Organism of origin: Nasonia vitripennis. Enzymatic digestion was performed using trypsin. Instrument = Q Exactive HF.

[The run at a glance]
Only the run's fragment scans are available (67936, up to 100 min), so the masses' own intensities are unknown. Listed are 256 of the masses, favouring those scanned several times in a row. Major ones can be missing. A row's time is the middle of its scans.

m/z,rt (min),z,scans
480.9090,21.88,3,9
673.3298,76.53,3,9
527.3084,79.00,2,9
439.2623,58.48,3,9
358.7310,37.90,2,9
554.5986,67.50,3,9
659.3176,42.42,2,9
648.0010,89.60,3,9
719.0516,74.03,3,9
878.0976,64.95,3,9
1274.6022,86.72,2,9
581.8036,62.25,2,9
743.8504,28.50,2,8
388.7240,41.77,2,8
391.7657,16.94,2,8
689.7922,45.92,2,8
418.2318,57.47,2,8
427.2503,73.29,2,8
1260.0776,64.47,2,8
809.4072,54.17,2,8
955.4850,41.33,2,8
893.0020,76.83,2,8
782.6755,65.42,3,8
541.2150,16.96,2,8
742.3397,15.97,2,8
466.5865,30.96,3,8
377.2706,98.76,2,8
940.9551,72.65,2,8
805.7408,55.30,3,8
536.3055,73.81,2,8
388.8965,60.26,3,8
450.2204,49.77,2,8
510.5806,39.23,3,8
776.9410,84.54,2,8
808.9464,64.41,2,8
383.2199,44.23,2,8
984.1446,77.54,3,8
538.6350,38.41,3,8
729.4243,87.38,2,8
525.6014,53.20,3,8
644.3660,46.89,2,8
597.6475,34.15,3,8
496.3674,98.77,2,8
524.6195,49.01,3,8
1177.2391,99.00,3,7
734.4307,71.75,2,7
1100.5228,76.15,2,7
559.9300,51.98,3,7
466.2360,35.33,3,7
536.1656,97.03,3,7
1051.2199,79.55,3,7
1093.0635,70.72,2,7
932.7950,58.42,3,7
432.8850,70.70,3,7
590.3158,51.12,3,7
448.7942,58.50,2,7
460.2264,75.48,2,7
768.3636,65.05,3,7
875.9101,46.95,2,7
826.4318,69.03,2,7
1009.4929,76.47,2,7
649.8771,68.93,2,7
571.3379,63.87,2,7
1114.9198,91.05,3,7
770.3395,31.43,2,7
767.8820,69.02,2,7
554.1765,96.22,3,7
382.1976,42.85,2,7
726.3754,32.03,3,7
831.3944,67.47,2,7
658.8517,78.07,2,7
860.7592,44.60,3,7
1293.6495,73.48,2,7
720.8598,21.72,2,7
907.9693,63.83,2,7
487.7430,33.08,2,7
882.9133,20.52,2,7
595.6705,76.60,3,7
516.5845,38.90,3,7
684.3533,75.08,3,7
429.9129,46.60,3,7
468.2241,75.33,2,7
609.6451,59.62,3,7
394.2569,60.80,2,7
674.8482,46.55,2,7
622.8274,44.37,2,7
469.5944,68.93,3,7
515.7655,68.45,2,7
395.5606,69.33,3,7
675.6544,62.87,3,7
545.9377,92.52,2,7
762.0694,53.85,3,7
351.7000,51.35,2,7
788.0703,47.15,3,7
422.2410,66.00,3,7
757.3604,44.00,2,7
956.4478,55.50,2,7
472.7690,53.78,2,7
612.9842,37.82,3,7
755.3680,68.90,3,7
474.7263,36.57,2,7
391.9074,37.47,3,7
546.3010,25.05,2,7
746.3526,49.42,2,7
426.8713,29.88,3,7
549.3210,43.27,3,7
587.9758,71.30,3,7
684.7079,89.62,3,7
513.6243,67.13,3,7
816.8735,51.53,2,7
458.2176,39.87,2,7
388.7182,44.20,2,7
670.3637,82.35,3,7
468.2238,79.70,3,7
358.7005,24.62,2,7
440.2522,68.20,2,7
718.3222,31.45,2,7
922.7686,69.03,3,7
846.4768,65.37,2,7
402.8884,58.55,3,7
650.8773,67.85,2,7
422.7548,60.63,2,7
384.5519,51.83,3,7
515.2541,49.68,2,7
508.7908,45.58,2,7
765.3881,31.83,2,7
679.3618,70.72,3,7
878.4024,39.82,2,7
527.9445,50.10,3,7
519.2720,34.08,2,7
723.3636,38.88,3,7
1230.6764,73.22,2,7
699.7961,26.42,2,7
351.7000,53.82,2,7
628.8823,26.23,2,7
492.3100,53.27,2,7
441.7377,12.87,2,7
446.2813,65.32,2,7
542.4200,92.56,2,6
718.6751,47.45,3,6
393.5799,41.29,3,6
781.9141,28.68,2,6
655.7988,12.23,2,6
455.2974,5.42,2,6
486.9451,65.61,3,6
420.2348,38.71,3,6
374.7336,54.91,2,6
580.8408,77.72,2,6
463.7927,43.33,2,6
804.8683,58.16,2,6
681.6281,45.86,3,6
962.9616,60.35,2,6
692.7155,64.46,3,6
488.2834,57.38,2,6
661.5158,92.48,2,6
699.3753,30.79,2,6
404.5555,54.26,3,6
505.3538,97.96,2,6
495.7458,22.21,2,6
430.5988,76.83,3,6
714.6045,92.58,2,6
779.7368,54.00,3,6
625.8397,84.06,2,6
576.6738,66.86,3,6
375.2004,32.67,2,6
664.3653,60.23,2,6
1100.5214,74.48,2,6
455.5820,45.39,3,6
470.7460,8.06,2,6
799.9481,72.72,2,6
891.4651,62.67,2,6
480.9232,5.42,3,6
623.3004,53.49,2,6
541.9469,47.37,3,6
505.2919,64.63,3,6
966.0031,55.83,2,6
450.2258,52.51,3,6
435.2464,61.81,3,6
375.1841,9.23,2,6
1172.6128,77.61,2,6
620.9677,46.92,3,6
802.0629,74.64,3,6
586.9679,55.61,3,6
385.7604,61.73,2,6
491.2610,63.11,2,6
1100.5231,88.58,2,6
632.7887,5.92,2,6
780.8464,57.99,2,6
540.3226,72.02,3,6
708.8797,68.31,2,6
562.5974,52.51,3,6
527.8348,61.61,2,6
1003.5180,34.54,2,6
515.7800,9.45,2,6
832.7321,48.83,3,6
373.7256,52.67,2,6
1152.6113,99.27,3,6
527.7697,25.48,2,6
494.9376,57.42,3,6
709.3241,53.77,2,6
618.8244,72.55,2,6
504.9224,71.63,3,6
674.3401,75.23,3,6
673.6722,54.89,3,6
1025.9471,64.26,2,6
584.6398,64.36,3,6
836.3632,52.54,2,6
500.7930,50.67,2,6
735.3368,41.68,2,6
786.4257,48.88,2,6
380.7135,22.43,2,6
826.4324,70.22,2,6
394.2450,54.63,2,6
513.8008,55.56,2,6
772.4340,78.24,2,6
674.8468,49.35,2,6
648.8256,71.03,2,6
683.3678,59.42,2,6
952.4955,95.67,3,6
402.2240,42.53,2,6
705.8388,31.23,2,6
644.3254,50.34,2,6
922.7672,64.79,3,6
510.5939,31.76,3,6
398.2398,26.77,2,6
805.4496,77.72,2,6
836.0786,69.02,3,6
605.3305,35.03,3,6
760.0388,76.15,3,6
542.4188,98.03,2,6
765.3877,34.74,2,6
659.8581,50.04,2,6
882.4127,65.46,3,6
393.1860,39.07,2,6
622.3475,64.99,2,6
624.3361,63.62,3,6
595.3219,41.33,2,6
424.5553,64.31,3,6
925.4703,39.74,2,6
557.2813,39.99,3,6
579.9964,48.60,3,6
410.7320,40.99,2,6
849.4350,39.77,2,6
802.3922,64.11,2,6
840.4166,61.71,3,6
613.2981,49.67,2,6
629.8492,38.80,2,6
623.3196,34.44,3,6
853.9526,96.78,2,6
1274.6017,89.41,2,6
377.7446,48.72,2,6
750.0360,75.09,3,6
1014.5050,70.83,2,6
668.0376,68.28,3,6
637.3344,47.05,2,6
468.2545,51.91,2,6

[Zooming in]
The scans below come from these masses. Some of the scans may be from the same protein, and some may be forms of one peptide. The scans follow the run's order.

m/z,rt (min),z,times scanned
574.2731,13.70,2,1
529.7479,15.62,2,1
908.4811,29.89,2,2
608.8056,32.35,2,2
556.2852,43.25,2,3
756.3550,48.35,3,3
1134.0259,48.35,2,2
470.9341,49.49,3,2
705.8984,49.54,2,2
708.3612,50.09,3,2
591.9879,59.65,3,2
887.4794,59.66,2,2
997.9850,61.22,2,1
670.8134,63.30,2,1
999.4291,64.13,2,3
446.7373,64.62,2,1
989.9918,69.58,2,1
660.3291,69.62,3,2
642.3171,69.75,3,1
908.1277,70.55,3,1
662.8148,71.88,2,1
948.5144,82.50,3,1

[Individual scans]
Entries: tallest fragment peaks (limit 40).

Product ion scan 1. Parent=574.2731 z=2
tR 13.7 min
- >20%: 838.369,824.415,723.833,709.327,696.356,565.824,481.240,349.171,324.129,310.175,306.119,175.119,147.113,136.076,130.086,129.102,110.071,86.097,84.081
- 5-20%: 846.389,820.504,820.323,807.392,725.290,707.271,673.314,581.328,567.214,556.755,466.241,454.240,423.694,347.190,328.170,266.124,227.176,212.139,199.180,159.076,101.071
Plausible peptides:
* GEHQDGTLYK (prob. 0.99)
From: Glycogen debranching enzyme (A0A7M7IZC2)
Peak labels: imm. K-NH3 (84.081) | imm. L/I (86.097) | imm. Q (101.071) | imm. H (110.071) | y1-H2O+ (129.102) | y1-NH3+ (130.086) | imm. Y (136.076) | y1+ (147.113) | a2+ (159.076) | internal HQ (266.124) | b3-H2O+ (306.119) | y2+ (310.175) | b3+ (324.129) | y8++ (481.240) | b5+ (567.214) | y5+ (581.328) | y6+ (696.356) | b7-H2O+ (707.271) | b7+ (725.290) | y7-NH3+ (807.392) | y7+ (824.415) | b8+ (838.369)

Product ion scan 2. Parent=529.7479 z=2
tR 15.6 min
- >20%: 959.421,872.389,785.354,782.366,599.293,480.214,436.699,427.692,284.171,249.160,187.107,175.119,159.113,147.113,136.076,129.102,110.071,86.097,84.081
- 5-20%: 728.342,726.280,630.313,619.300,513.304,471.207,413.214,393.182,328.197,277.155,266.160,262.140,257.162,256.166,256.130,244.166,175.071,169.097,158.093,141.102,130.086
Plausible peptides:
* VSSGEWEHK (prob. 0.99)
From: Glycogen debranching enzyme (A0A7M7IZC2)
Peak labels: imm. K-NH3 (84.081) | imm. H (110.071) | y1-H2O+ (129.102) | y1-NH3+ (130.086) | y1+ (147.113) | a2+ (159.113) | b2-H2O+ (169.097) | internal SS (175.071) | b2+ (187.107) | b3-H2O+ (256.130) | y2-H2O+ (266.160) | y2+ (284.171) | y6++ (393.182) | y3+ (413.214) | y7-H2O++ (427.692) | y7++ (436.699) | y8-H2O++ (471.207) | y8++ (480.214) | y4+ (599.293) | y5+ (728.342) | y6+ (785.354) | y7+ (872.389) | y8+ (959.421)

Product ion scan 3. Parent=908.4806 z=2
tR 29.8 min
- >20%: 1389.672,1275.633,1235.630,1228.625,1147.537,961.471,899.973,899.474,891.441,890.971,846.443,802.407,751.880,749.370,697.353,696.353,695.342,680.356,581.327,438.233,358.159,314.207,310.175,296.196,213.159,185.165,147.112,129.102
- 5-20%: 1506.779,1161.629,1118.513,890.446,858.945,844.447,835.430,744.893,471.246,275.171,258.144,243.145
Relative to scan 1, the neutral mass is about 668.41 Da heavier. Recurring here: scan 1's y1+, y2+, y5+ and y6+. Moved by the same mass: that scan's b5+ to 1235.630 (b11+ here), b8+ to 1506.779 (b14+ here).
Plausible peptides:
* VLTLNKGEHQDGTLYK (prob. 0.99)
From: Glycogen debranching enzyme (A0A7M7IZC2)
Peak labels: y1-H2O+ (129.102) | y1+ (147.112) | a2+ (185.165) | b2+ (213.159) | internal NK (243.145) | b3-H2O+ (296.196) | y2+ (310.175) | b3+ (314.207) | y5+ (581.327) | y12++ (695.342) | y6+ (696.353) | b13++ (697.353) | b14-H2O++ (744.893) | y13++ (751.880) | y14++ (802.407) | b15++ (835.430) | y15++ (858.945) | prec-H2O++ (899.474) | prec-NH3++ (899.973) | y8+ (961.471) | y10+ (1147.537) | b11+ (1235.630) | y11+ (1275.633) | y12+ (1389.672) | b14+ (1506.779)

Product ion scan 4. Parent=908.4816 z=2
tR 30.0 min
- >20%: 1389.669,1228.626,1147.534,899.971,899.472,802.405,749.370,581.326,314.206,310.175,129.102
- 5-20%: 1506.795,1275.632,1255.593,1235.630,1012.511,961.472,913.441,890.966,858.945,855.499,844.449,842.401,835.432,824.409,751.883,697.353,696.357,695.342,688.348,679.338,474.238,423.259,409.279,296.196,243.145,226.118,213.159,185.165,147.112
The same precursor as scan 3 and at about the same time. Shared peaks include that scan's y8+, y10+, y11+, y12+, y12++, y13++, y14++ and y15++.
Plausible peptides:
* VLTLNKGEHQDGTLYK (prob. 0.99)
From: Glycogen debranching enzyme (A0A7M7IZC2)
Peak labels: y1-H2O+ (129.102) | y1+ (147.112) | a2+ (185.165) | b2+ (213.159) | internal NK (243.145) | b3-H2O+ (296.196) | y2+ (310.175) | b3+ (314.206) | b4-H2O+ (409.279) | y3+ (423.259) | y5+ (581.326) | y6-NH3+ (679.338) | b13-H2O++ (688.348) | y12++ (695.342) | y6+ (696.357) | b13++ (697.353) | y13++ (751.883) | y14++ (802.405) | y7+ (824.409) | b15++ (835.432) | b8+ (855.499) | y15++ (858.945) | prec-H2O++ (899.472) | prec-NH3++ (899.971) | y8+ (961.472) | y10+ (1147.534) | b11+ (1235.630) | y11+ (1275.632) | y12+ (1389.669) | b14+ (1506.795)

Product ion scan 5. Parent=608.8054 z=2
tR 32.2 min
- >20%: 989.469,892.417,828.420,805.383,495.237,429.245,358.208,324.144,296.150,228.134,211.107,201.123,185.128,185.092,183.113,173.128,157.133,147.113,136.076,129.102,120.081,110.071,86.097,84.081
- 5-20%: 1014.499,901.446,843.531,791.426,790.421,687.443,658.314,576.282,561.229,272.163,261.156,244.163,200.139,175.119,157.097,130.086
Plausible peptides:
* LNPSFNDAPNK (prob. 0.90)
From: Glycogen debranching enzyme (A0A7M7IZC2)
Peak labels: imm. K-NH3 (84.081) | imm. L/I (86.097) | imm. F (120.081) | y1-H2O+ (129.102) | y1-NH3+ (130.086) | y1+ (147.113) | internal PS-CO (157.097) | internal PS (185.092) | a2+ (200.139) | b2-NH3+ (211.107) | b2+ (228.134) | y2+ (261.156) | y3+ (358.208) | y4+ (429.245) | y9++ (495.237) | internal PSFND (561.229) | y6+ (658.314) | y7+ (805.383) | y8+ (892.417) | y9+ (989.469)

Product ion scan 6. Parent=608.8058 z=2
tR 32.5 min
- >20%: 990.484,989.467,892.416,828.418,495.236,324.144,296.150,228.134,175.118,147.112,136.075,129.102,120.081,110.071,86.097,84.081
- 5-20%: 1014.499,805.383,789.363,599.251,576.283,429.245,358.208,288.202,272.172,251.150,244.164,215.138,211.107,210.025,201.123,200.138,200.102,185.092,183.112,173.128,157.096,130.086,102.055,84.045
The same precursor as scan 5 and at about the same time. Recurring here: that scan's b2+, y1+, y3+, y4+, y7+, y8+, y9+ and y9++.
Plausible peptides:
* LNPSFNDAPNK (prob. 0.90)
From: Glycogen debranching enzyme (A0A7M7IZC2)
Peak labels: imm. K-NH3 (84.081) | imm. L/I (86.097) | imm. F (120.081) | y1-H2O+ (129.102) | y1-NH3+ (130.086) | y1+ (147.112) | a2+ (200.138) | b2-NH3+ (211.107) | b2+ (228.134) | y3+ (358.208) | y4+ (429.245) | y9++ (495.236) | y7+ (805.383) | y8+ (892.416) | y9+ (989.467)

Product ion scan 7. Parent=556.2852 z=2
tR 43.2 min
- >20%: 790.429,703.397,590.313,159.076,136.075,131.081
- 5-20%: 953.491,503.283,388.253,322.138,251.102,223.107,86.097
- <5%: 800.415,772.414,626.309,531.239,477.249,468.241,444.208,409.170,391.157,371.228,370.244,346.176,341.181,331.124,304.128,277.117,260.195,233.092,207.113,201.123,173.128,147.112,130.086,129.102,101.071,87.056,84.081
Plausible peptides:
* SAYSLSDQLK (prob. 0.99)
From: Glycogen debranching enzyme (A0A7M7IZC2)
Peak labels: imm. K-NH3 (84.081) | imm. L/I (86.097) | imm. Q (101.071) | y1-H2O+ (129.102) | y1-NH3+ (130.086) | a2+ (131.081) | imm. Y (136.075) | y1+ (147.112) | b2+ (159.076) | internal SL-CO (173.128) | internal SL (201.123) | internal YS-CO (223.107) | internal YS-H2O (233.092) | internal YS (251.102) | y2+ (260.195) | b3-H2O+ (304.128) | b3+ (322.138) | internal SDQ (331.124) | y3-H2O+ (370.244) | y3-NH3+ (371.228) | y3+ (388.253) | b4-H2O+ (391.157) | b4+ (409.170) | internal LSDQ (444.208) | y8-H2O++ (468.241) | y8++ (477.249) | y4+ (503.283) | y5+ (590.313) | y6+ (703.397) | y7-H2O+ (772.414) | y7+ (790.429) | y8+ (953.491)

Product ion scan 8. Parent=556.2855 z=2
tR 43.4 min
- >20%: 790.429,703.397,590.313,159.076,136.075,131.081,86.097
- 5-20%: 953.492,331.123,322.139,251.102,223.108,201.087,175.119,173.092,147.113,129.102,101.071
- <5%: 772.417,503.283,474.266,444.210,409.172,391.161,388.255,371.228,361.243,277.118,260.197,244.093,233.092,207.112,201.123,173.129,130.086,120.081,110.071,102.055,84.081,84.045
The same precursor as scan 7 and at about the same time. Shared peaks include scan 7's y1+, y2+, y3+, y4+, y5+, y6+, y7+ and y8+.
Plausible peptides:
* SAYSLSDQLK (prob. 0.99)
From: Glycogen debranching enzyme (A0A7M7IZC2)
Peak labels: imm. Q-NH3 (84.045) | imm. K-NH3 (84.081) | imm. L/I (86.097) | imm. Q (101.071) | y1-H2O+ (129.102) | y1-NH3+ (130.086) | a2+ (131.081) | imm. Y (136.075) | y1+ (147.113) | b2+ (159.076) | internal SL-CO (173.129) | internal SL (201.123) | internal YS-CO (223.108) | internal YS-H2O (233.092) | internal DQ (244.093) | internal YS (251.102) | y2+ (260.197) | b3+ (322.139) | internal SDQ (331.123) | y3-NH3+ (371.228) | y3+ (388.255) | b4-H2O+ (391.161) | b4+ (409.172) | internal LSDQ (444.210) | y4+ (503.283) | y5+ (590.313) | y6+ (703.397) | y7-H2O+ (772.417) | y7+ (790.429) | y8+ (953.492)

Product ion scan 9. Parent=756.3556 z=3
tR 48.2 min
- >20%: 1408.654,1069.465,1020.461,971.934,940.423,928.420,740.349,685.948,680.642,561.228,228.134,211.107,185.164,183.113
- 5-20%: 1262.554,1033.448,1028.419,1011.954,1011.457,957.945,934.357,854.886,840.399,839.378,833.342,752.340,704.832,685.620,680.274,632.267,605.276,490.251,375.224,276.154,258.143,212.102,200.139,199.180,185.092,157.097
Against scan 6, the neutral mass is about 1050.45 Da heavier. The peaks in common include that scan's b2+. Shifted by that mass, divided by the ion's charge: scan 6's y3+ to 1408.654 (y12+ here), y9++ to 1020.461 (y18++ here).
Plausible peptides:
* LNPSFNDAPNKETSFDDVEK (prob. 0.99)
From: Glycogen debranching enzyme (A0A7M7IZC2)
Peak labels: internal PS-CO (157.097) | internal PS (185.092) | a2+ (200.139) | b2-NH3+ (211.107) | internal NP (212.102) | b2+ (228.134) | y2-H2O+ (258.143) | y2+ (276.154) | y3+ (375.224) | y4+ (490.251) | internal PSFND (561.228) | y5+ (605.276) | internal PSFNDA (632.267) | y18+++ (680.642) | y12++ (704.832) | y13++ (740.349) | y6+ (752.340) | y7+ (839.378) | y15++ (854.886) | y16++ (928.420) | y8+ (940.423) | y17++ (971.934) | y18-H2O++ (1011.457) | y18-NH3++ (1011.954) | y18++ (1020.461) | y9+ (1069.465) | y12+ (1408.654)

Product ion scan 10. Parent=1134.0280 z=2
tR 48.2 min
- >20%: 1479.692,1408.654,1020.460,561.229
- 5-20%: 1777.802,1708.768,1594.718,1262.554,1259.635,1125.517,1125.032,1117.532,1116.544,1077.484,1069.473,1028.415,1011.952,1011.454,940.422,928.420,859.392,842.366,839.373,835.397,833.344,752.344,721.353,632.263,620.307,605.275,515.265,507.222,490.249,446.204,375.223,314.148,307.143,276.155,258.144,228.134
The same neutral mass as scan 9, in a different charge state and at about the same time. The peaks in common include scan 9's y5+, y6+, y7+, y8+, y9+, y12+, y16++ and y18++.
Plausible peptides:
* LNPSFNDAPNKETSFDDVEK (prob. 0.99)
From: Glycogen debranching enzyme (A0A7M7IZC2)
Peak labels: b2+ (228.134) | y2-H2O+ (258.144) | y2+ (276.155) | y3+ (375.223) | internal NPSF (446.204) | y4+ (490.249) | internal PSFND (561.229) | y5+ (605.275) | internal PSFNDA (632.263) | y6+ (752.344) | y7+ (839.373) | b8-NH3+ (842.366) | b8+ (859.392) | y16++ (928.420) | y8+ (940.422) | y18-H2O++ (1011.454) | y18-NH3++ (1011.952) | y18++ (1020.460) | y9+ (1069.473) | y19++ (1077.484) | prec-NH3++ (1125.517) | y12+ (1408.654) | y13+ (1479.692) | y14+ (1594.718) | y15+ (1708.768) | b16+ (1777.802)

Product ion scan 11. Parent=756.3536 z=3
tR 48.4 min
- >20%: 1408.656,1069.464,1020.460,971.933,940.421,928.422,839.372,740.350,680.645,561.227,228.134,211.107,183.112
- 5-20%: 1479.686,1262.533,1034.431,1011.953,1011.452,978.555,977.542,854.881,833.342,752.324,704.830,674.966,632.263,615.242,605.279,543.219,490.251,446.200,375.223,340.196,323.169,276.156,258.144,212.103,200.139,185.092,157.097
Same neutral mass as scan 10, in a different charge state and at about the same time. Recurring here: scan 10's y5+, y7+, y8+, y9+, y12+, y13+, y16++ and y18++.
Plausible peptides:
* LNPSFNDAPNKETSFDDVEK (prob. 0.99)
From: Glycogen debranching enzyme (A0A7M7IZC2)
Peak labels: internal PS-CO (157.097) | internal PS (185.092) | a2+ (200.139) | b2-NH3+ (211.107) | internal NP (212.103) | b2+ (228.134) | y2-H2O+ (258.144) | y2+ (276.156) | internal PNK (340.196) | y3+ (375.223) | internal NPSF (446.200) | y4+ (490.251) | internal PSFND (561.227) | y5+ (605.279) | internal PSFNDA (632.263) | y18+++ (680.645) | y12++ (704.830) | y13++ (740.350) | y7+ (839.372) | y15++ (854.881) | y16++ (928.422) | y8+ (940.421) | y17++ (971.933) | y18-H2O++ (1011.452) | y18-NH3++ (1011.953) | y18++ (1020.460) | y9+ (1069.464) | y12+ (1408.656) | y13+ (1479.686)

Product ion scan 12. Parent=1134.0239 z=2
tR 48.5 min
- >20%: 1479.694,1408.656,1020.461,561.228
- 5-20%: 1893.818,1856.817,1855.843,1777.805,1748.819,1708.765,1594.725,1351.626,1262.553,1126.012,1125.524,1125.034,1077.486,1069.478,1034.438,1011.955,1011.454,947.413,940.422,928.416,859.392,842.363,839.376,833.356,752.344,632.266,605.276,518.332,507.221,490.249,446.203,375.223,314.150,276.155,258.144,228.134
Same neutral mass as scan 11, at another charge and at about the same time. The peaks in common include that scan's y4+, y5+, y7+, y8+, y12+, y13+, y16++ and y18++.
Plausible peptides:
* LNPSFNDAPNKETSFDDVEK (prob. 0.99)
From: Glycogen debranching enzyme (A0A7M7IZC2)
Peak labels: b2+ (228.134) | y2-H2O+ (258.144) | y2+ (276.155) | y3+ (375.223) | internal NPSF (446.203) | y4+ (490.249) | internal PSFND (561.228) | y5+ (605.276) | internal PSFNDA (632.266) | y6+ (752.344) | y7+ (839.376) | b8-NH3+ (842.363) | b8+ (859.392) | y16++ (928.416) | y8+ (940.422) | y18-H2O++ (1011.454) | y18-NH3++ (1011.955) | y18++ (1020.461) | y19++ (1077.486) | y12+ (1408.656) | y13+ (1479.694) | y14+ (1594.725) | y15+ (1708.765) | b16+ (1777.805) | y16+ (1855.843)

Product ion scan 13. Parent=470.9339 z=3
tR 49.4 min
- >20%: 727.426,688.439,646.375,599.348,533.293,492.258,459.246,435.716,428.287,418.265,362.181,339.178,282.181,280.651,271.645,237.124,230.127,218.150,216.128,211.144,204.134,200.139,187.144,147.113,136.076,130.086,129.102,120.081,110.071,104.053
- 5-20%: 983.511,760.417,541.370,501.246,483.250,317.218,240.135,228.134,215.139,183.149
Plausible peptides:
* HALHTYFLPLAK (prob. 0.99)
From: Glycogen debranching enzyme (A0A7M7IZC2)
Peak labels: imm. H (110.071) | imm. F (120.081) | y1-H2O+ (129.102) | y1-NH3+ (130.086) | imm. Y (136.076) | y1+ (147.113) | internal LP-CO (183.149) | y2-H2O+ (200.139) | internal LP (211.144) | y2+ (218.150) | b4++ (230.127) | b5-H2O++ (271.645) | b5++ (280.651) | internal PLA (282.181) | b6++ (362.181) | y4+ (428.287) | b7++ (435.716) | b4+ (459.246) | b8-H2O++ (483.250) | b8++ (492.258) | y5+ (541.370) | y6+ (688.439) | b8+ (983.511)
Probably co-isolated: QKFNMNLDTLGK, 3+, precursor 470.25. Ions: y2+ (204.134) | y3+ (317.218) | y4+ (418.265) | y5+ (533.293) | y6+ (646.375) | y7+ (760.417)

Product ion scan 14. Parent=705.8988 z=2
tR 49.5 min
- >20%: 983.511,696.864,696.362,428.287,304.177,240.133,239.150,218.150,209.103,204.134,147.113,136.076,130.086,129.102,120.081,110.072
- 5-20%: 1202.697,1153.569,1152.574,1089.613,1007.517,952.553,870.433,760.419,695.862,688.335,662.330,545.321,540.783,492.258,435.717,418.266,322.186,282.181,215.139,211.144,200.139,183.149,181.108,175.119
The same neutral mass as scan 13, in a different charge state and at about the same time. Shared peaks include that scan's b7++, b8+, b8++, y1+, y2+ and y4+.
Plausible peptides:
* HALHTYFLPLAK (prob. 0.99)
From: Glycogen debranching enzyme (A0A7M7IZC2)
Peak labels: imm. H (110.072) | imm. F (120.081) | y1-H2O+ (129.102) | y1-NH3+ (130.086) | imm. Y (136.076) | y1+ (147.113) | a2+ (181.108) | internal LP-CO (183.149) | y2-H2O+ (200.139) | b2+ (209.103) | internal LP (211.144) | y2+ (218.150) | internal PLA (282.181) | b3-H2O+ (304.177) | b3+ (322.186) | y4+ (428.287) | b7++ (435.717) | b8++ (492.258) | b9++ (540.783) | b7+ (870.433) | y8+ (952.553) | b8+ (983.511) | y9+ (1089.613) | y10+ (1202.697)

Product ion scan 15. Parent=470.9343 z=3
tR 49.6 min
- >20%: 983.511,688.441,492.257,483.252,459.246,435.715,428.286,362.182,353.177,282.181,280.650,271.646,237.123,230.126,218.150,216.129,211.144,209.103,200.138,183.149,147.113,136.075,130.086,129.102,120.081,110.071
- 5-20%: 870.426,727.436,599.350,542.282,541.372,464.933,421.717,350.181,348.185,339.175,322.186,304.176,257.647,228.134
Same precursor as scan 13 and at about the same time. Recurring here: scan 13's b7++, b8+, b8++, y1+, y2+, y4+, y5+ and y6+.
Plausible peptides:
* HALHTYFLPLAK (prob. 0.99)
From: Glycogen debranching enzyme (A0A7M7IZC2)
Peak labels: imm. H (110.071) | imm. F (120.081) | y1-H2O+ (129.102) | y1-NH3+ (130.086) | imm. Y (136.075) | y1+ (147.113) | internal LP-CO (183.149) | y2-H2O+ (200.138) | b2+ (209.103) | internal LP (211.144) | y2+ (218.150) | b4++ (230.126) | b5-H2O++ (271.646) | b5++ (280.650) | internal PLA (282.181) | b3-H2O+ (304.176) | b3+ (322.186) | b6-H2O++ (353.177) | b6++ (362.182) | y4+ (428.286) | b7++ (435.715) | b4+ (459.246) | prec-H2O+++ (464.933) | b8-H2O++ (483.252) | b8++ (492.257) | y5+ (541.372) | b5-H2O+ (542.282) | y6+ (688.441) | b7+ (870.426) | b8+ (983.511)

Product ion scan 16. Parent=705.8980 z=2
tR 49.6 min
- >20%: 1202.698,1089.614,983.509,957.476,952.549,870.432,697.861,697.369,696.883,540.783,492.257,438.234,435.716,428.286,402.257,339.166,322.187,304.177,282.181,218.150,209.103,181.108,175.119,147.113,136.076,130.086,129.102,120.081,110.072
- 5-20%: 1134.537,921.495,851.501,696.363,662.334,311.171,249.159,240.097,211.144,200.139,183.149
The same neutral mass as scan 15, at another charge and at about the same time. The peaks in common include scan 15's b3+, b7+, b7++, b8+, b8++, y1+, y2+ and y4+.
Plausible peptides:
* HALHTYFLPLAK (prob. 0.99)
From: Glycogen debranching enzyme (A0A7M7IZC2)
Peak labels: imm. H (110.072) | imm. F (120.081) | y1-H2O+ (129.102) | y1-NH3+ (130.086) | imm. Y (136.076) | y1+ (147.113) | a2+ (181.108) | internal LP-CO (183.149) | y2-H2O+ (200.139) | b2+ (209.103) | internal LP (211.144) | y2+ (218.150) | internal PLA (282.181) | b3-H2O+ (304.177) | b3+ (322.187) | y4+ (428.286) | b7++ (435.716) | b8++ (492.257) | b9++ (540.783) | y7+ (851.501) | b7+ (870.432) | y8+ (952.549) | b8+ (983.509) | y9+ (1089.614) | y10+ (1202.698)

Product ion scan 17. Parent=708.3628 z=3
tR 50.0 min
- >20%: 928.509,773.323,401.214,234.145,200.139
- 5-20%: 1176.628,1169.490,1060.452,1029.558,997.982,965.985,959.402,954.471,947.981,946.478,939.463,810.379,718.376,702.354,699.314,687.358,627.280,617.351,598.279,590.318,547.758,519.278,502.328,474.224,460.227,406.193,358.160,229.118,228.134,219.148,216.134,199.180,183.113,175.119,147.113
Plausible peptides:
* KSGYNM(ox)IHFTPIQAIGDSK (prob. 0.90)
From: Glycogen debranching enzyme (A0A7M7IZC2)
Peak labels: y1+ (147.113) | b2+ (216.134) | y2+ (234.145) | y4+ (406.193) | b8++ (474.224) | y5+ (519.278) | b9++ (547.758) | y6+ (590.318) | b10++ (598.279) | prec-H2O+++ (702.354) | y7+ (718.376) | b7+ (810.379) | y9+ (928.509) | y17++ (954.471) | y18-CH4SO++ (965.985) | y18++ (997.982) | y10+ (1029.558) | y11+ (1176.628)

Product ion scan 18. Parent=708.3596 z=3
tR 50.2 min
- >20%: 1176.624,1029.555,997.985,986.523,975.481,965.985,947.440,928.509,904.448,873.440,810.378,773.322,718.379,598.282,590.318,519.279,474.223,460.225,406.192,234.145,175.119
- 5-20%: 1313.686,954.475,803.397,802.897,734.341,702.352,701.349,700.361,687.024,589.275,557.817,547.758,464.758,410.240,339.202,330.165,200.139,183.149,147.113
The same precursor as scan 17 and at about the same time. Recurring here: scan 17's y5+, y6+, y7+, y9+, y10+, y11+, y17++ and y18++.
Plausible peptides:
* KSGYNM(ox)IHFTPIQAIGDSK (prob. 0.99)
From: Glycogen debranching enzyme (A0A7M7IZC2)
Peak labels: y1+ (147.113) | y2+ (234.145) | internal PIQ (339.202) | y4+ (406.192) | internal PIQA (410.240) | y9++ (464.758) | b8++ (474.223) | y5+ (519.279) | b9++ (547.758) | b10-H2O++ (589.275) | y6+ (590.318) | b10++ (598.282) | prec-CH4SO+++ (687.024) | y7-H2O+ (700.361) | y7-NH3+ (701.349) | prec-H2O+++ (702.352) | y7+ (718.379) | b14++ (802.897) | b14++ isotope (803.397) | b7+ (810.378) | y9+ (928.509) | b8+ (947.440) | y17++ (954.475) | y18-CH4SO++ (965.985) | y18++ (997.985) | y10+ (1029.555) | y11+ (1176.624) | y12+ (1313.686)

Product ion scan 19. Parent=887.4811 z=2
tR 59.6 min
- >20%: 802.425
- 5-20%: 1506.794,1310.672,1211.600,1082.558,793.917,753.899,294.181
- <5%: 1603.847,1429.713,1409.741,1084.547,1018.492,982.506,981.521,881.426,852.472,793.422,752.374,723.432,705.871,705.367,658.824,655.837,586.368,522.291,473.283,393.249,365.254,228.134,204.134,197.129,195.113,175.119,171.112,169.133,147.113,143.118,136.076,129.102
Plausible peptides:
* GIPPVVETEEHLNAIR (prob. 0.99)
From: Glycogen debranching enzyme (A0A7M7IZC2)
Peak labels: a2+ (143.118) | internal PV-CO (169.133) | b2+ (171.112) | y1+ (175.119) | internal PP (195.113) | internal PV (197.129) | internal LN (228.134) | internal PPV (294.181) | internal PPVV (393.249) | y4+ (473.283) | internal PPVVE (522.291) | y5+ (586.368) | y11++ (655.837) | y12++ (705.367) | y12++ isotope (705.871) | y6+ (723.432) | y13++ (753.899) | y14-H2O++ (793.422) | y14-NH3++ (793.917) | y14++ (802.425) | y7+ (852.472) | y8+ (981.521) | y9+ (1082.558) | y10+ (1211.600) | y11+ (1310.672) | y12+ (1409.741) | y13+ (1506.794) | y14+ (1603.847)

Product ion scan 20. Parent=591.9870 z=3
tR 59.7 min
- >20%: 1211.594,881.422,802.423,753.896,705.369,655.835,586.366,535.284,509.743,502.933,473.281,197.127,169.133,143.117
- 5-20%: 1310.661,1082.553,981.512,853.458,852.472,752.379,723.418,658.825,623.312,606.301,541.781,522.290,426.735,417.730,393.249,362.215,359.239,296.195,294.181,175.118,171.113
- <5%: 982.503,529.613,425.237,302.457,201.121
Same neutral mass as scan 19, at another charge and at about the same time. Shared peaks include scan 19's y8+, y9+, y10+, y11+, y11++, y12++, y13++ and y14++.
Plausible peptides:
* GIPPVVETEEHLNAIR (prob. 0.99)
From: Glycogen debranching enzyme (A0A7M7IZC2)
Peak labels: a2+ (143.117) | internal PV-CO (169.133) | b2+ (171.113) | y1+ (175.118) | internal PV (197.127) | internal PPV (294.181) | internal PVV (296.195) | y3+ (359.239) | y6++ (362.215) | internal PPVV (393.249) | y7-H2O++ (417.730) | internal PVVE (425.237) | y7++ (426.735) | y4+ (473.281) | y13+++ (502.933) | internal PPVVE (522.290) | y14+++ (535.284) | y9++ (541.781) | y5+ (586.366) | y10++ (606.301) | y11++ (655.835) | y12++ (705.369) | y6+ (723.418) | y13++ (753.896) | y14++ (802.423) | y7+ (852.472) | y8+ (981.512) | y9+ (1082.553) | y10+ (1211.594) | y11+ (1310.661)

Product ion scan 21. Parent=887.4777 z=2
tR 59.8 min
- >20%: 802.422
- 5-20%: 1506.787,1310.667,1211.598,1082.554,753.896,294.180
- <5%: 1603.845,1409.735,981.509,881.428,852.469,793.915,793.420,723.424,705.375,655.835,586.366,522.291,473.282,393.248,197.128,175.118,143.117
Same neutral mass as scan 20, in a different charge state and at about the same time. Shared peaks include scan 20's y8+, y9+, y10+, y11+, y11++, y12++, y13++ and y14++.
Plausible peptides:
* GIPPVVETEEHLNAIR (prob. 0.99)
From: Glycogen debranching enzyme (A0A7M7IZC2)
Peak labels: a2+ (143.117) | y1+ (175.118) | internal PV (197.128) | internal PPV (294.180) | internal PPVV (393.248) | y4+ (473.282) | internal PPVVE (522.291) | y5+ (586.366) | y11++ (655.835) | y12++ (705.375) | y6+ (723.424) | y13++ (753.896) | y14-H2O++ (793.420) | y14-NH3++ (793.915) | y14++ (802.422) | y7+ (852.469) | y8+ (981.509) | y9+ (1082.554) | y10+ (1211.598) | y11+ (1310.667) | y12+ (1409.735) | y13+ (1506.787) | y14+ (1603.845)

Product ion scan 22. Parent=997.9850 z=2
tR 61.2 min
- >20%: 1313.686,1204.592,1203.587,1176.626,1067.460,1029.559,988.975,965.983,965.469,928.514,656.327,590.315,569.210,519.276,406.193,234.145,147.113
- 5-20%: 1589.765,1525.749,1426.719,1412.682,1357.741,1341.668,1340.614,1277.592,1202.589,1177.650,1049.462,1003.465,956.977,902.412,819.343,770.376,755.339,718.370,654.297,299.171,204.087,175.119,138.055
Against scan 18, the neutral mass is about 128.10 Da lighter. The peaks in common include scan 18's y4+, y5+, y6+, y7+, y9+, y10+, y11+ and y12+. Shifted by that mass: scan 18's b8+ to 819.343 (b7+ here).
Plausible peptides:
* SGYNM(ox)IHFTPIQAIGDSK (prob. 0.99)
From: Glycogen debranching enzyme (A0A7M7IZC2)
Peak labels: y1+ (147.113) | y2+ (234.145) | y4+ (406.193) | y5+ (519.276) | b5+ (569.210) | y6+ (590.315) | y7+ (718.370) | b7+ (819.343) | b8-CH4SO+ (902.412) | y9+ (928.514) | prec-CH4SO++ (965.983) | prec-H2O++ (988.975) | b9-CH4SO+ (1003.465) | y10+ (1029.559) | b9-H2O+ (1049.462) | b9+ (1067.460) | y11+ (1176.626) | b11+ (1277.592) | y12+ (1313.686) | b12-CH4SO+ (1341.668) | b14+ (1589.765)

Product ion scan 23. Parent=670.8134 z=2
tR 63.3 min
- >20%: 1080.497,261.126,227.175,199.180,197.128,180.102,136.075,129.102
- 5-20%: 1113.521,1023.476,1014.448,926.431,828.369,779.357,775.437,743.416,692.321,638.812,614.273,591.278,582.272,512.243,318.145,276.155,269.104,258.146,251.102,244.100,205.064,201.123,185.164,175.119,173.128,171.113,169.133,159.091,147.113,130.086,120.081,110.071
Plausible peptides:
* LM(ox)GPFSTWEEK (prob. 0.99)
From: Glycogen debranching enzyme (A0A7M7IZC2)
Peak labels: imm. F (120.081) | y1-H2O+ (129.102) | y1-NH3+ (130.086) | y1+ (147.113) | imm. W (159.091) | b2-CH4SO+ (197.128) | y2-H2O+ (258.146) | b2+ (261.126) | y2+ (276.155) | b3+ (318.145) | y8++ (512.243) | y10-CH4SO++ (582.272) | y4+ (591.278) | y10++ (614.273) | prec-CH4SO++ (638.812) | y5+ (692.321) | y6+ (779.357) | y7+ (926.431) | y8+ (1023.476) | y9+ (1080.497)

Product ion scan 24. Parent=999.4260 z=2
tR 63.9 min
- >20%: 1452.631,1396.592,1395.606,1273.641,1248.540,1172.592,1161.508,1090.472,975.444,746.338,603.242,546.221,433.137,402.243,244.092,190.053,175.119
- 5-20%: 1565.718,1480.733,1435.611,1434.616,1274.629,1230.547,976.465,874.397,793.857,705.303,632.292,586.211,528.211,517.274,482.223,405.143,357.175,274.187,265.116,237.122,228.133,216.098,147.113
Plausible peptides:
* (ac)-M(ox)ENLGFSADTQNDDQVR (prob. 0.99)
From: Glycogen debranching enzyme (A0A7M7IZC2)
Peak labels: y1+ (175.119) | b1+ (190.053) | internal EN-CO (216.098) | internal NL (228.133) | internal EN (244.092) | y2+ (274.187) | internal ENL (357.175) | y3+ (402.243) | a3+ (405.143) | b3+ (433.137) | b4-CH4SO+ (482.223) | y4+ (517.274) | b4-H2O+ (528.211) | b4+ (546.221) | b5-NH3+ (586.211) | b5+ (603.242) | y5+ (632.292) | y6+ (746.338) | y7+ (874.397) | y8+ (975.444) | y9+ (1090.472) | y10+ (1161.508) | y11+ (1248.540) | y12+ (1395.606) | y13-H2O+ (1434.616) | y13-NH3+ (1435.611) | y13+ (1452.631) | y14+ (1565.718)

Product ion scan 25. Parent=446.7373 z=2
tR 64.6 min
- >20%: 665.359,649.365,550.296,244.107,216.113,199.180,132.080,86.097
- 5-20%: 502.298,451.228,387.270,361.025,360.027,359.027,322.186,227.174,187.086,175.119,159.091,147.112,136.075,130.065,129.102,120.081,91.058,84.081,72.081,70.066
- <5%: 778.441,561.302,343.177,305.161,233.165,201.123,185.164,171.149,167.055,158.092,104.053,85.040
Plausible peptides:
* GWVVEFR (prob. 0.99)
From: Glycogen debranching enzyme (A0A7M7IZC2)
Peak labels: imm. V (72.081) | imm. F (120.081) | y1-NH3+ (158.092) | imm. W (159.091) | y1+ (175.119) | a2+ (216.113) | b2+ (244.107) | y2-NH3+ (305.161) | y2+ (322.186) | b3+ (343.177) | y3+ (451.228) | y4+ (550.296) | y5+ (649.365)

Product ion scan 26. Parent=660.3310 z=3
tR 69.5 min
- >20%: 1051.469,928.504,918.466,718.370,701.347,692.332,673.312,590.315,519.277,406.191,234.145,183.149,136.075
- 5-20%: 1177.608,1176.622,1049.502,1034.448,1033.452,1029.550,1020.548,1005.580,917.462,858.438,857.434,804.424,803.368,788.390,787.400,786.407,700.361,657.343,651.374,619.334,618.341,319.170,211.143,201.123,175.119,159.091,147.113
Compared with scan 22, the neutral mass is about 15.98 Da lighter. Recurring here: scan 22's y2+, y4+, y5+, y6+, y7+, y9+, y10+ and y11+. Shifted by that mass: scan 22's b9+ to 1051.469.
Plausible peptides:
* SGYNMIHFTPIQAIGDSK (prob. 0.99)
From: Glycogen debranching enzyme (A0A7M7IZC2)
Peak labels: imm. Y (136.075) | y1+ (147.113) | internal PI-CO (183.149) | internal PI (211.143) | y2+ (234.145) | y4+ (406.191) | y5+ (519.277) | y6+ (590.315) | y12++ (657.343) | y7-H2O+ (700.361) | y7-NH3+ (701.347) | y7+ (718.370) | b14++ (787.400) | y9+ (928.504) | y10+ (1029.550) | b9-H2O+ (1033.452) | b9-NH3+ (1034.448) | b9+ (1051.469) | y11+ (1176.622)

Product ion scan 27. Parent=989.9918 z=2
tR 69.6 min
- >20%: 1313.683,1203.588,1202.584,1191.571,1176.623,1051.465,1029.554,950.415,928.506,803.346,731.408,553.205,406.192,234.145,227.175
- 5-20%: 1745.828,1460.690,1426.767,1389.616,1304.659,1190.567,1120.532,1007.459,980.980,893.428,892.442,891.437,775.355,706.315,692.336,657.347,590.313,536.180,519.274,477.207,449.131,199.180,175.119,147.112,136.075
Same neutral mass as scan 26, in a different charge state and at about the same time. Shared peaks include scan 26's y2+, y4+, y5+, y6+, y9+, y10+, y11+ and y12++.
Plausible peptides:
* SGYNMIHFTPIQAIGDSK (prob. 0.99)
From: Glycogen debranching enzyme (A0A7M7IZC2)
Peak labels: imm. Y (136.075) | y1+ (147.112) | y2+ (234.145) | y4+ (406.192) | y5+ (519.274) | b5-NH3+ (536.180) | b5+ (553.205) | y6+ (590.313) | y12++ (657.347) | a7+ (775.355) | b7+ (803.346) | y9+ (928.506) | b8+ (950.415) | prec-H2O++ (980.980) | y10+ (1029.554) | b9+ (1051.465) | y11+ (1176.623) | y12+ (1313.683) | y13+ (1426.767) | b13+ (1460.690) | b16+ (1745.828)

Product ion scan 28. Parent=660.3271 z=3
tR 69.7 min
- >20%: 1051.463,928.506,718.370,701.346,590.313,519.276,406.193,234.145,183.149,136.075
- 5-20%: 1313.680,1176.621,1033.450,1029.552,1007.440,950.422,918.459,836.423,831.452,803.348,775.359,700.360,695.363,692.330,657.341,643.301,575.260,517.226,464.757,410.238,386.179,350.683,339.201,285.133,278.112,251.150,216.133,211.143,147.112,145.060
The same neutral mass as scan 27, in a different charge state and at about the same time. Shared peaks include that scan's y4+, y5+, y6+, y9+, y10+, y11+, y12+ and y12++.
Plausible peptides:
* SGYNMIHFTPIQAIGDSK (prob. 0.99)
From: Glycogen debranching enzyme (A0A7M7IZC2)
Peak labels: imm. Y (136.075) | b2+ (145.060) | y1+ (147.112) | internal PI-CO (183.149) | internal PI (211.143) | y2-H2O+ (216.133) | y2+ (234.145) | internal IH (251.150) | internal YN (278.112) | internal HF (285.133) | internal PIQ (339.201) | y7-H2O++ (350.683) | internal HFT (386.179) | y4+ (406.193) | internal PIQA (410.238) | y9++ (464.757) | b9-H2O++ (517.226) | y5+ (519.276) | y6+ (590.313) | y12++ (657.341) | y7-H2O+ (700.360) | y7-NH3+ (701.346) | y7+ (718.370) | b7+ (803.348) | y8+ (831.452) | y15++ (836.423) | y9+ (928.506) | b8+ (950.422) | y10+ (1029.552) | b9-H2O+ (1033.450) | b9+ (1051.463) | y11+ (1176.621) | y12+ (1313.680)

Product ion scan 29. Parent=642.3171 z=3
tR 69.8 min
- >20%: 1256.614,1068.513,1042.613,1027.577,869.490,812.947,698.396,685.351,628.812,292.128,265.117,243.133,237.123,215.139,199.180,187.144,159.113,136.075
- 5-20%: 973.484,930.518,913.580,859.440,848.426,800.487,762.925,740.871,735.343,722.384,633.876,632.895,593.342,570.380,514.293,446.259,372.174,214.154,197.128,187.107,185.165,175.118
Plausible peptides:
* TYYQLPWNHESAFIR (prob. 0.99)
From: Glycogen debranching enzyme (A0A7M7IZC2)
Peak labels: imm. Y (136.075) | y1+ (175.118) | a2+ (237.123) | b2+ (265.117) | y5+ (593.342) | y10++ (628.812) | y11++ (685.351) | y6+ (722.384) | y12-NH3++ (740.871) | y7+ (859.440) | y8+ (973.484) | y10+ (1256.614)
Probably co-isolated: IEELQLIVAEK, 2+, precursor 642.88. Ions: b2+ (243.133) | b3+ (372.174) | y4+ (446.259) | y7+ (800.487) | y9+ (1042.613)

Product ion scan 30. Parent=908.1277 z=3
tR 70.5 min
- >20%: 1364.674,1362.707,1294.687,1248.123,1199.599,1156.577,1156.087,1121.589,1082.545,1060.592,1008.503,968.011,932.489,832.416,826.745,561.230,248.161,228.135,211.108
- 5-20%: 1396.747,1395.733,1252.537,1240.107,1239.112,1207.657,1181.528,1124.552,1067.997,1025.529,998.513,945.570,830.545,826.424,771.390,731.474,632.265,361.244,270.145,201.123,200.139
Against scan 9, this peptide measures about 455.32 Da heavier. The peaks in common include scan 9's b2+. Moved by the same mass: that scan's y2+ to 731.474 (y6+ here), y3+ to 830.545 (y7+ here), y4+ to 945.570 (y8+ here), y5+ to 1060.592 (y9+ here), y6+ to 1207.657 (y10+ here).
Plausible peptides:
* LNPSFNDAPNKETSFDDVEKLITK (prob. 0.99)
From: Glycogen debranching enzyme (A0A7M7IZC2)
Peak labels: a2+ (200.139) | b2-NH3+ (211.108) | b2+ (228.135) | y2+ (248.161) | y3+ (361.244) | internal PSFND (561.230) | internal PSFNDA (632.265) | y6+ (731.474) | y7+ (830.545) | y22+++ (832.416) | y16++ (932.489) | y8+ (945.570) | y17++ (968.011) | y18++ (1025.529) | y9+ (1060.592) | y19++ (1082.545) | y20++ (1156.087) | y21++ (1199.599) | y10+ (1207.657) | y22-H2O++ (1239.112) | y22++ (1248.123) | y11+ (1294.687) | y12+ (1395.733) | y12+ isotope (1396.747)

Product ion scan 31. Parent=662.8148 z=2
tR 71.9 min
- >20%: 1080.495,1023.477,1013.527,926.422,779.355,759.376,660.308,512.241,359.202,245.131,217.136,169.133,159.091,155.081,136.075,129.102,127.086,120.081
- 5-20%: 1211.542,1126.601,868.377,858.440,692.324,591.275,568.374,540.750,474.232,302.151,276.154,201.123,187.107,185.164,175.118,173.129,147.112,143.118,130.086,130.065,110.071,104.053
Relative to scan 23, this peptide measures about 16.00 Da lighter. Shared peaks include scan 23's y2+, y4+, y5+, y6+, y7+, y8+, y8++ and y9+. Moved by the same mass: that scan's b2+ to 245.131, b3+ to 302.151.
Plausible peptides:
* LMGPFSTWEEK (prob. 0.99)
From: Glycogen debranching enzyme (A0A7M7IZC2)
Peak labels: imm. M (104.053) | imm. F (120.081) | internal GP-CO (127.086) | y1-H2O+ (129.102) | y1-NH3+ (130.086) | y1+ (147.112) | internal GP (155.081) | imm. W (159.091) | a2+ (217.136) | b2+ (245.131) | y2+ (276.154) | b3+ (302.151) | y8++ (512.241) | y9++ (540.750) | y4+ (591.275) | y5+ (692.324) | y6+ (779.355) | y7+ (926.422) | y8+ (1023.477) | y9+ (1080.495) | y10+ (1211.542)
Probably co-isolated: KGVIAVGSDADIVVWDPSR, 3+, precursor 662.02. Ions: y1+ (175.118) | y3+ (359.202) | y4+ (474.232) | y5+ (660.308) | y6+ (759.376) | y7+ (858.440) | b11+ (1013.527) | b12+ (1126.601)

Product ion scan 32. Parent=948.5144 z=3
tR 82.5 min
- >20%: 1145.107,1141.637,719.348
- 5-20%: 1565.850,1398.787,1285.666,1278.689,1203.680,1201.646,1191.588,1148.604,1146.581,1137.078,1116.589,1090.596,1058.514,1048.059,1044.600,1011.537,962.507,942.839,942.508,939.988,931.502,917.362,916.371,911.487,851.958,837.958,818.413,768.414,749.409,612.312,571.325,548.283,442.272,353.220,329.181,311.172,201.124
Plausible peptides:
* LGASLLGHNLNIFTNHPLLVGNPFER (prob. 0.99)
From: Glycogen debranching enzyme (A0A7M7IZC2)
Peak labels: internal SL (201.124) | b4-H2O+ (311.172) | b4+ (329.181) | b5+ (442.272) | y4+ (548.283) | y10++ (571.325) | y6+ (719.348) | y7+ (818.413) | b16++ (851.958) | y8+ (931.502) | prec-H2O+++ (942.508) | prec-NH3+++ (942.839) | y9+ (1044.600) | y18++ (1048.059) | b11+ (1090.596) | y19++ (1116.589) | y10+ (1141.637) | y20++ (1145.107) | y21++ (1201.646) | b12+ (1203.680) | y11+ (1278.689) | b15+ (1565.850)

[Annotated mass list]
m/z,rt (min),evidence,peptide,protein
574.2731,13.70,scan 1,GEHQDGTLYK,Glycogen debranching enzyme (A0A7M7IZC2)
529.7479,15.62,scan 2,VSSGEWEHK,Glycogen debranching enzyme (A0A7M7IZC2)
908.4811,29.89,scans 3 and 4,VLTLNKGEHQDGTLYK,Glycogen debranching enzyme (A0A7M7IZC2)
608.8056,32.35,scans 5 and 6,LNPSFNDAPNK,Glycogen debranching enzyme (A0A7M7IZC2)
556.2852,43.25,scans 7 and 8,SAYSLSDQLK,Glycogen debranching enzyme (A0A7M7IZC2)
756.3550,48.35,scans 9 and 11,LNPSFNDAPNKETSFDDVEK,Glycogen debranching enzyme (A0A7M7IZC2)
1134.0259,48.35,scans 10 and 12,LNPSFNDAPNKETSFDDVEK,Glycogen debranching enzyme (A0A7M7IZC2)
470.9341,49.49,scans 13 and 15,HALHTYFLPLAK,Glycogen debranching enzyme (A0A7M7IZC2)
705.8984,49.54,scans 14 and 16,HALHTYFLPLAK,Glycogen debranching enzyme (A0A7M7IZC2)
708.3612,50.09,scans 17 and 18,KSGYNM(ox)IHFTPIQAIGDSK,Glycogen debranching enzyme (A0A7M7IZC2)
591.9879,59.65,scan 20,GIPPVVETEEHLNAIR,Glycogen debranching enzyme (A0A7M7IZC2)
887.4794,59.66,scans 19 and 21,GIPPVVETEEHLNAIR,Glycogen debranching enzyme (A0A7M7IZC2)
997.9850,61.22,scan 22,SGYNM(ox)IHFTPIQAIGDSK,Glycogen debranching enzyme (A0A7M7IZC2)
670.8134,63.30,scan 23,LM(ox)GPFSTWEEK,Glycogen debranching enzyme (A0A7M7IZC2)
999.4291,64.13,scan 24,(ac)-M(ox)ENLGFSADTQNDDQVR,Glycogen debranching enzyme (A0A7M7IZC2)
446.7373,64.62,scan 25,GWVVEFR,Glycogen debranching enzyme (A0A7M7IZC2)
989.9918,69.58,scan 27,SGYNMIHFTPIQAIGDSK,Glycogen debranching enzyme (A0A7M7IZC2)
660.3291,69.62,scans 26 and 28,SGYNMIHFTPIQAIGDSK,Glycogen debranching enzyme (A0A7M7IZC2)
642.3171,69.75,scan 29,TYYQLPWNHESAFIR,Glycogen debranching enzyme (A0A7M7IZC2)
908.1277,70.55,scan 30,LNPSFNDAPNKETSFDDVEKLITK,Glycogen debranching enzyme (A0A7M7IZC2)
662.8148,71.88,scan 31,LMGPFSTWEEK,Glycogen debranching enzyme (A0A7M7IZC2)
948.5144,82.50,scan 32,LGASLLGHNLNIFTNHPLLVGNPFER,Glycogen debranching enzyme (A0A7M7IZC2)

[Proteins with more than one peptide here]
- Scans 1, 2, 3, 4, 5, 6, 7, 8, 9, 10, 11, 12, 13, 14, 15, 16, 17, 18, 19, 20, 21, 22, 23, 24, 25, 26, 27, 28, 29, 30, 31 and 32: 16 peptides of Glycogen debranching enzyme (A0A7M7IZC2). These scans cover residues 64-96, 100-132, 134-148, 205-215, 221-273 and 331-367 of its 1622 residues.